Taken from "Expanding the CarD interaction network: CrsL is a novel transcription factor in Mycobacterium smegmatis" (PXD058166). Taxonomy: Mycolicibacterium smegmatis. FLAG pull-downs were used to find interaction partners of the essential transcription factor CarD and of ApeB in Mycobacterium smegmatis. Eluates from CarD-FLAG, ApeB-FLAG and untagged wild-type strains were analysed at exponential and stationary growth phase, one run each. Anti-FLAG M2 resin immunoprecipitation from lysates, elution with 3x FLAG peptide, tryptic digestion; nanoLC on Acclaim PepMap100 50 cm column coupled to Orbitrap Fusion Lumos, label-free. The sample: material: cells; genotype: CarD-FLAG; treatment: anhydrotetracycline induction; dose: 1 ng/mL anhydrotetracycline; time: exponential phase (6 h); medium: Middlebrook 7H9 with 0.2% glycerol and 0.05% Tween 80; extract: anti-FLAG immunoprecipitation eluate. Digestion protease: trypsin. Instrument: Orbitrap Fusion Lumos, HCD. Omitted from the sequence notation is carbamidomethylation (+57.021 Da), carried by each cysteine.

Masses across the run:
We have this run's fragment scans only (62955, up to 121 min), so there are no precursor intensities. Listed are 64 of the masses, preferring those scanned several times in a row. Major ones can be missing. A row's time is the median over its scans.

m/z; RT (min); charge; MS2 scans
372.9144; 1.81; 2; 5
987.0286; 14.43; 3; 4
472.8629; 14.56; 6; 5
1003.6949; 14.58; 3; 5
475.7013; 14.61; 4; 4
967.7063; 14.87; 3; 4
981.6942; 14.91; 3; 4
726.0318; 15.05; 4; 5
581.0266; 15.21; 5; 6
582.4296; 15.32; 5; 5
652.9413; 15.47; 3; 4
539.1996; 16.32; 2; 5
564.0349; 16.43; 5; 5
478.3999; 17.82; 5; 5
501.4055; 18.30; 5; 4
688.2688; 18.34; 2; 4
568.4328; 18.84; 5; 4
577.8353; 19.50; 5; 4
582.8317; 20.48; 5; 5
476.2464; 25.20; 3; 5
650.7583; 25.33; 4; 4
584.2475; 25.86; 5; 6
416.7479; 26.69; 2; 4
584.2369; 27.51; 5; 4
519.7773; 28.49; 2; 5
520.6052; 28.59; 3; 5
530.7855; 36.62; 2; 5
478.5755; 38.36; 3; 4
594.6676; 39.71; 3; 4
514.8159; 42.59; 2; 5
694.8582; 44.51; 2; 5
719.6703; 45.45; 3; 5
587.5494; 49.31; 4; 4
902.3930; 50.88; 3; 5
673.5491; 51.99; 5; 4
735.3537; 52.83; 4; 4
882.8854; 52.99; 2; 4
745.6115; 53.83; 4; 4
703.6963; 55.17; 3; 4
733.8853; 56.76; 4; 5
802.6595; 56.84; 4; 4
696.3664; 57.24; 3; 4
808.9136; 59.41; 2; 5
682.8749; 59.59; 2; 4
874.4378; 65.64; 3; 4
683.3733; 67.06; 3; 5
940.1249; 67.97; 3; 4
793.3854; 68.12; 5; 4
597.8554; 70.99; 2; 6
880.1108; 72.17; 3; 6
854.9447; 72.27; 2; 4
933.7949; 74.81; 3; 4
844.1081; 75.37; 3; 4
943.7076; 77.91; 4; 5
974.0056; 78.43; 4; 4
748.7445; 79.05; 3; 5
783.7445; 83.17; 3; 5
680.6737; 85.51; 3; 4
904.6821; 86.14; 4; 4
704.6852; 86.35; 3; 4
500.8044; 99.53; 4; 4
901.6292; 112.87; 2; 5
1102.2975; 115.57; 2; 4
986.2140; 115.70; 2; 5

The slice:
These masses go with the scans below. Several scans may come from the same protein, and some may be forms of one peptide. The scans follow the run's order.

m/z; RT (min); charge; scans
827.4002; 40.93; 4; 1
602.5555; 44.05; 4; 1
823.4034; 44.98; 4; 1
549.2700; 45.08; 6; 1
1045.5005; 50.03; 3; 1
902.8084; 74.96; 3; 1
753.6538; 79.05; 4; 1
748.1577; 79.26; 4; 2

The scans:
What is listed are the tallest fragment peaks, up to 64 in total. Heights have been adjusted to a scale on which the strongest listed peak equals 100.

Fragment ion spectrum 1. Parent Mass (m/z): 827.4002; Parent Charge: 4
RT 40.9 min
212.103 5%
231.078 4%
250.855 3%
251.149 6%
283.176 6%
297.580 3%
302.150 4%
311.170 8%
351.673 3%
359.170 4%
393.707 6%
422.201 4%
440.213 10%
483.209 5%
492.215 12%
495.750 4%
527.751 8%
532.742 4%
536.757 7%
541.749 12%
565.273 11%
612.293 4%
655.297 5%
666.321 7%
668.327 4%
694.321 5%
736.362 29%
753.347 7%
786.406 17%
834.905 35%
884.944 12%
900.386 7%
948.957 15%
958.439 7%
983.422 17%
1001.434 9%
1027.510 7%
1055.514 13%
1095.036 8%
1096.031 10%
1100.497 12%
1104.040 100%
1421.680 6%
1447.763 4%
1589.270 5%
Peptide call: LHEGQTSM(ox)TVPGGVEVPVEVDDIDHFGNRR - 90%
From: DNA-directed RNA polymerase subunit beta (rpoB, P60281)
Peak labels: 212.103 = int PGG | 251.149 = b2 | 311.170 = int VPGG | 393.707 = y6++ | 440.213 = int PGGVE | 492.215 = b9-H2O++ | 541.749 = b10-H2O++ | 565.273 = b5 | 666.321 = b6 | 736.362 = y20+++ | 753.347 = b7 | 786.406 = y6 | 834.905 = y14++ | 900.386 = b8 | 948.957 = y16++ | 983.422 = b9-H2O | 1001.434 = b9 | 1055.514 = y19++ | 1095.036 = y20-H2O++ | 1100.497 = b10 | 1104.040 = y20++

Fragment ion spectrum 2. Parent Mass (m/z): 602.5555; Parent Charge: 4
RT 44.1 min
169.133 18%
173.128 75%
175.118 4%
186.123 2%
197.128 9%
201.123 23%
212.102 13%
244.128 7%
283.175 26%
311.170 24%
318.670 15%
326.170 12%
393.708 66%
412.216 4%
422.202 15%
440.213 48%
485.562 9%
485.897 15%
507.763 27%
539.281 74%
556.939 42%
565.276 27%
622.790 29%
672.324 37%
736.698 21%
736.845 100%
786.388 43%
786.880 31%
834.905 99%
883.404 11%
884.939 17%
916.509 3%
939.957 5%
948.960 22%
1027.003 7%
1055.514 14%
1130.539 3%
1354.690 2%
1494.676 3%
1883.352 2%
Against scan 1, this peptide measures about 899.38 Da lighter. Recurring here: scan 1's y6++, y14++, y16++ and y19++. Moved by the same mass: scan 1's b10 to 201.123 (b2 here).
Peptide call: TVPGGVEVPVEVDDIDHFGNRR - 99%
From: DNA-directed RNA polymerase subunit beta (rpoB, P60281)
Peak labels: 169.133 = int VP-CO | 173.128 = a2 | 175.118 = y1 | 197.128 = int VP | 201.123 = b2 | 212.102 = int PGG | 311.170 = int VPGG | 326.170 = int EVP | 393.708 = y6++ | 412.216 = b5 | 440.213 = int PGGVE | 507.763 = y8++ | 539.281 = int PGGVEV | 556.939 = y14+++ | 565.276 = y9++ | 622.790 = y10++ | 672.324 = y11++ | 736.845 = y12++ | 834.905 = y14++ | 939.957 = y16-H2O++ | 948.960 = y16++ | 1027.003 = y18++ | 1055.514 = y19++

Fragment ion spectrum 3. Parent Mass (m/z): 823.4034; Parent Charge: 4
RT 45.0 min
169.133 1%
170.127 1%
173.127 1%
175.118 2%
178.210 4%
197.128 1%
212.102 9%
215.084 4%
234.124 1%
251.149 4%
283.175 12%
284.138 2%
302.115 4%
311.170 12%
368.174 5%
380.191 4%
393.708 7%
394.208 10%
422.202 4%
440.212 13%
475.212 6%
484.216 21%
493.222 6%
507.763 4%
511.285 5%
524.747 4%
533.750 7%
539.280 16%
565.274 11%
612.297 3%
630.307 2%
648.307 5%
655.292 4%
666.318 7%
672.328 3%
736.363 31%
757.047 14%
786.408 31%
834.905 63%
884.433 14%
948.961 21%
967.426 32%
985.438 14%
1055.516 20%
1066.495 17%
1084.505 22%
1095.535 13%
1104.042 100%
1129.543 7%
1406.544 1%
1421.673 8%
Relative to scan 1, the neutral mass is about 15.99 Da lighter. Recurring here: that scan's b6, y6, y6++, y14++, y16++, y19++, y20++ and y20+++. Shifted by that mass: scan 1's b9 to 985.438, b10 to 1084.505.
Peptide call: LHEGQTSMTVPGGVEVPVEVDDIDHFGNRR - 99%
From: DNA-directed RNA polymerase subunit beta (rpoB, P60281)
Peak labels: 169.133 = int VP-CO | 175.118 = y1 | 197.128 = int VP | 212.102 = int PGG | 251.149 = b2 | 311.170 = int VPGG | 368.174 = b7-H2O++ | 380.191 = b3 | 393.708 = y6++ | 440.212 = int PGGVE | 484.216 = b9-H2O++ | 493.222 = b9++ | 507.763 = y8++ | 533.750 = b10-H2O++ | 539.280 = int PGGVEV | 565.274 = b5 | 648.307 = b13++ | 655.292 = int PVEVDD | 666.318 = b6 | 672.328 = y11++ | 736.363 = y20+++ | 786.408 = y6 | 834.905 = y14++ | 884.433 = y15++ | 948.961 = y16++ | 967.426 = b9-H2O | 985.438 = b9 | 1055.516 = y19++ | 1066.495 = b10-H2O | 1084.505 = b10 | 1095.535 = y20-NH3++ | 1104.042 = y20++ | 1129.543 = y9

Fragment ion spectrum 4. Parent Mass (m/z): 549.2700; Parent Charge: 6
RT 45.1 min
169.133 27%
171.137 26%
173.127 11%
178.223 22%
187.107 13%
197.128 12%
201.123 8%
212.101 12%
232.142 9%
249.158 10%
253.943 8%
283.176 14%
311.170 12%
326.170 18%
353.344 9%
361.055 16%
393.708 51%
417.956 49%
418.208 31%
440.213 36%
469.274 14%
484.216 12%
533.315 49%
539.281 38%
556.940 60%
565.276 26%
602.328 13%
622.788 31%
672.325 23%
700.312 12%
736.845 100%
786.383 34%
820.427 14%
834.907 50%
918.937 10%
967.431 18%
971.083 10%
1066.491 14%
Same neutral mass as scan 3, in a different charge state and at about the same time. The peaks in common include that scan's b5, y6++, y11++ and y14++.
Peptide call: LHEGQTSMTVPGGVEVPVEVDDIDHFGNRR - 60%
From: DNA-directed RNA polymerase subunit beta (rpoB, P60281), if the peptide is right
Peak labels: 169.133 = int VP-CO | 173.127 = int TV-CO | 197.128 = int VP | 201.123 = int TV | 212.101 = int PGG | 311.170 = int VPGG | 326.170 = int EVP | 393.708 = y6++ | 440.213 = int PGGVE | 484.216 = b9-H2O++ | 539.281 = int PGGVEV | 556.940 = y14+++ | 565.276 = b5 | 622.788 = y10++ | 672.325 = y11++ | 736.845 = y12++ | 786.383 = y13++ | 834.907 = y14++ | 967.431 = b9-H2O | 1066.491 = b10-H2O

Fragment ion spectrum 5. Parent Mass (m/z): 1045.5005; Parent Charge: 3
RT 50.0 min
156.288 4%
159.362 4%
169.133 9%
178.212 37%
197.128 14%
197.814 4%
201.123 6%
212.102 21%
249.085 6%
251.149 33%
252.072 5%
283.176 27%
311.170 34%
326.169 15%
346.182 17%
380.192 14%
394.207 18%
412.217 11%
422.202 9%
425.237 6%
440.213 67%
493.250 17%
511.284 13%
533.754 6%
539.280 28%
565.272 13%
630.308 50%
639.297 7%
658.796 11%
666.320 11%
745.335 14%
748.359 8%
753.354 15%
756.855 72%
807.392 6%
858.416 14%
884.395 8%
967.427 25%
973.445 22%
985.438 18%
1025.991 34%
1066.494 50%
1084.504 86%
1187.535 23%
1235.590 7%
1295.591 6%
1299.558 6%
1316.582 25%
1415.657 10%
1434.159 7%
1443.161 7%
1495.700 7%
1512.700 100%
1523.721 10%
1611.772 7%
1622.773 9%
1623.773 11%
Compared with scan 3, this peptide measures about 156.10 Da lighter. The peaks in common include that scan's b2, b3, b5, b6, b9 and b10. Moved by the same mass, divided by the ion's charge: scan 3's y6 to 630.308 (y5 here), y9 to 973.445 (y8 here), y14++ to 756.855 (y13++ here), y20++ to 1025.991 (y19++ here).
Peptide call: LHEGQTSMTVPGGVEVPVEVDDIDHFGNR - 99%
From: DNA-directed RNA polymerase subunit beta (rpoB, P60281)
Peak labels: 169.133 = int VP-CO | 197.128 = int VP | 201.123 = int TV | 212.102 = int PGG | 251.149 = b2 | 311.170 = int VPGG | 326.169 = int EVP | 346.182 = y3 | 380.192 = b3 | 425.237 = int VEVP | 440.213 = int PGGVE | 493.250 = y4 | 533.754 = b10-H2O++ | 539.280 = int PGGVEV | 565.272 = b5 | 630.308 = y5 | 639.297 = b13-H2O++ | 658.796 = y11++ | 666.320 = b6 | 745.335 = y6 | 753.354 = b7 | 756.855 = y13++ | 858.416 = y7 | 884.395 = b8 | 967.427 = b9-H2O | 973.445 = y8 | 985.438 = b9 | 1025.991 = y19++ | 1066.494 = b10-H2O | 1084.504 = b10 | 1187.535 = y10 | 1295.591 = b13 | 1299.558 = y11-NH3 | 1316.582 = y11 | 1415.657 = y12 | 1434.159 = y27-NH3++ | 1512.700 = y13 | 1523.721 = b15 | 1611.772 = y14 | 1622.773 = b16 | 1623.773 = b16 13C

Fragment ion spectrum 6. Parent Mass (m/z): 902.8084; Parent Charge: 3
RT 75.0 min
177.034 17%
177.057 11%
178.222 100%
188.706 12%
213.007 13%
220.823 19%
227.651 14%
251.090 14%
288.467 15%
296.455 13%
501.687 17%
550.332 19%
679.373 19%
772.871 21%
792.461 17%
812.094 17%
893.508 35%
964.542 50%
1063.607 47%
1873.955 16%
Peptide call: NAGKPITSSTLTEEDVVATIEYLVR - 90%
From: DNA-directed RNA polymerase subunit beta (rpoB, P60281)
Peak labels: 550.332 = y4 | 679.373 = y5 | 772.871 = b15++ | 792.461 = y6 | 893.508 = y7 | 964.542 = y8 | 1063.607 = y9

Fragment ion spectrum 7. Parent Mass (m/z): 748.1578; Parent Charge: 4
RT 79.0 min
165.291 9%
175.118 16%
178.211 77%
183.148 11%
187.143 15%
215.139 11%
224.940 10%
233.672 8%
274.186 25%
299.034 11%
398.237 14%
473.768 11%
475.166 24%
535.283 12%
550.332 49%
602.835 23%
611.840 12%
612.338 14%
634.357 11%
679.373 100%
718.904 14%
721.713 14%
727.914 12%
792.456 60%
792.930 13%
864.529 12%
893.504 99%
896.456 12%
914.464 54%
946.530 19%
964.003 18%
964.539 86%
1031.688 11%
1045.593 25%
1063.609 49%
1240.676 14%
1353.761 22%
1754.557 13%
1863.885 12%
Against scan 6, this peptide measures about 283.20 Da heavier. Shared peaks include that scan's y4, y5, y6, y7, y8 and y9. Shifted by that mass, divided by the ion's charge: scan 6's b15++ to 914.464 (b18++ here).
Peptide call: LGLNAGKPITSSTLTEEDVVATIEYLVR - 99%
From: DNA-directed RNA polymerase subunit beta (rpoB, P60281)
Peak labels: 175.118 = y1 | 187.143 = int IT-CO | 215.139 = int IT | 274.186 = y2 | 398.237 = b4 | 473.768 = y8-H2O++ | 475.166 = int TEED | 550.332 = y4 | 611.840 = b13-H2O++ | 612.338 = b13-NH3++ | 679.373 = y5 | 718.904 = b15-H2O++ | 727.914 = b15++ | 792.456 = y6 | 864.529 = b9 | 893.504 = y7 | 914.464 = b18++ | 946.530 = y8-H2O | 964.003 = b19++ | 964.539 = y8 | 1045.593 = y9-H2O | 1063.609 = y9 | 1240.676 = b13 | 1353.761 = b14

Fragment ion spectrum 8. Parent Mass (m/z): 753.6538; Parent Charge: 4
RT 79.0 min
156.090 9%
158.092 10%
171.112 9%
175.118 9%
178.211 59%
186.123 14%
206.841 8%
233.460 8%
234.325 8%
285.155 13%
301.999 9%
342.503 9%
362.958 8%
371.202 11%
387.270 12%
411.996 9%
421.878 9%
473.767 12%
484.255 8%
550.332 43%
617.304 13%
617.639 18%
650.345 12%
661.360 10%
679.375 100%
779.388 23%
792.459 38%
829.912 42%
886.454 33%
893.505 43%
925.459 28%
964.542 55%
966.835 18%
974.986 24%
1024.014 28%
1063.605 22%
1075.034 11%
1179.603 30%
Against scan 7, the neutral mass is about 21.98 Da heavier. Recurring here: that scan's y1, y4, y5, y6, y7, y8 and y9. Moved by the same mass, divided by the ion's charge: that scan's b18++ to 925.459, b19++ to 974.986.
Peptide call: LGLNAGKPITSSTLTEEDVVATIEYLVR with a sodium ion in place of a proton (+21.982 Da); the site is not settled - 90%
From: DNA-directed RNA polymerase subunit beta (rpoB, P60281)
Peak labels: 158.092 = y1-NH3 | 171.112 = b2 | 175.118 = y1 | 186.123 = int GK | 285.155 = int GLN | 371.202 = int NAGK | 387.270 = y3 | 473.767 = y8-H2O++ | 550.332 = y4 | 650.345 = y11++ | 661.360 = y5-H2O | 679.375 = y5 | 779.388 = y13++ | 792.459 = y6 | 829.912 = y14++ | 886.454 = y15++ | 893.505 = y7 | 925.459 = b18++ | 964.542 = y8 | 966.835 = y27+++ | 974.986 = b19++ | 1024.014 = y18++ | 1063.605 = y9 | 1179.603 = y21++

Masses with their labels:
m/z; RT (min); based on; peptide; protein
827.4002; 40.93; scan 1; LHEGQTSM(ox)TVPGGVEVPVEVDDIDHFGNRR; rpoB
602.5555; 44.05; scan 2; TVPGGVEVPVEVDDIDHFGNRR; rpoB
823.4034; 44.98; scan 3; LHEGQTSMTVPGGVEVPVEVDDIDHFGNRR; rpoB
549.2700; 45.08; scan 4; LHEGQTSMTVPGGVEVPVEVDDIDHFGNRR (uncertain); rpoB, if the peptide is right
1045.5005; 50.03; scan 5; LHEGQTSMTVPGGVEVPVEVDDIDHFGNR; rpoB
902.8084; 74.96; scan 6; NAGKPITSSTLTEEDVVATIEYLVR; rpoB
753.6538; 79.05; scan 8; LGLNAGKPITSSTLTEEDVVATIEYLVR + a sodium ion in place of a proton (+21.982 Da) (site open); rpoB
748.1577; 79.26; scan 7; LGLNAGKPITSSTLTEEDVVATIEYLVR; rpoB

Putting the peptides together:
- Scans 1, 2, 3, 5, 6, 7 and 8: 5 peptides of DNA-directed RNA polymerase subunit beta (rpoB, P60281). These scans cover residues 311-368 of its 1169 residues. Scan 4 may belong here too.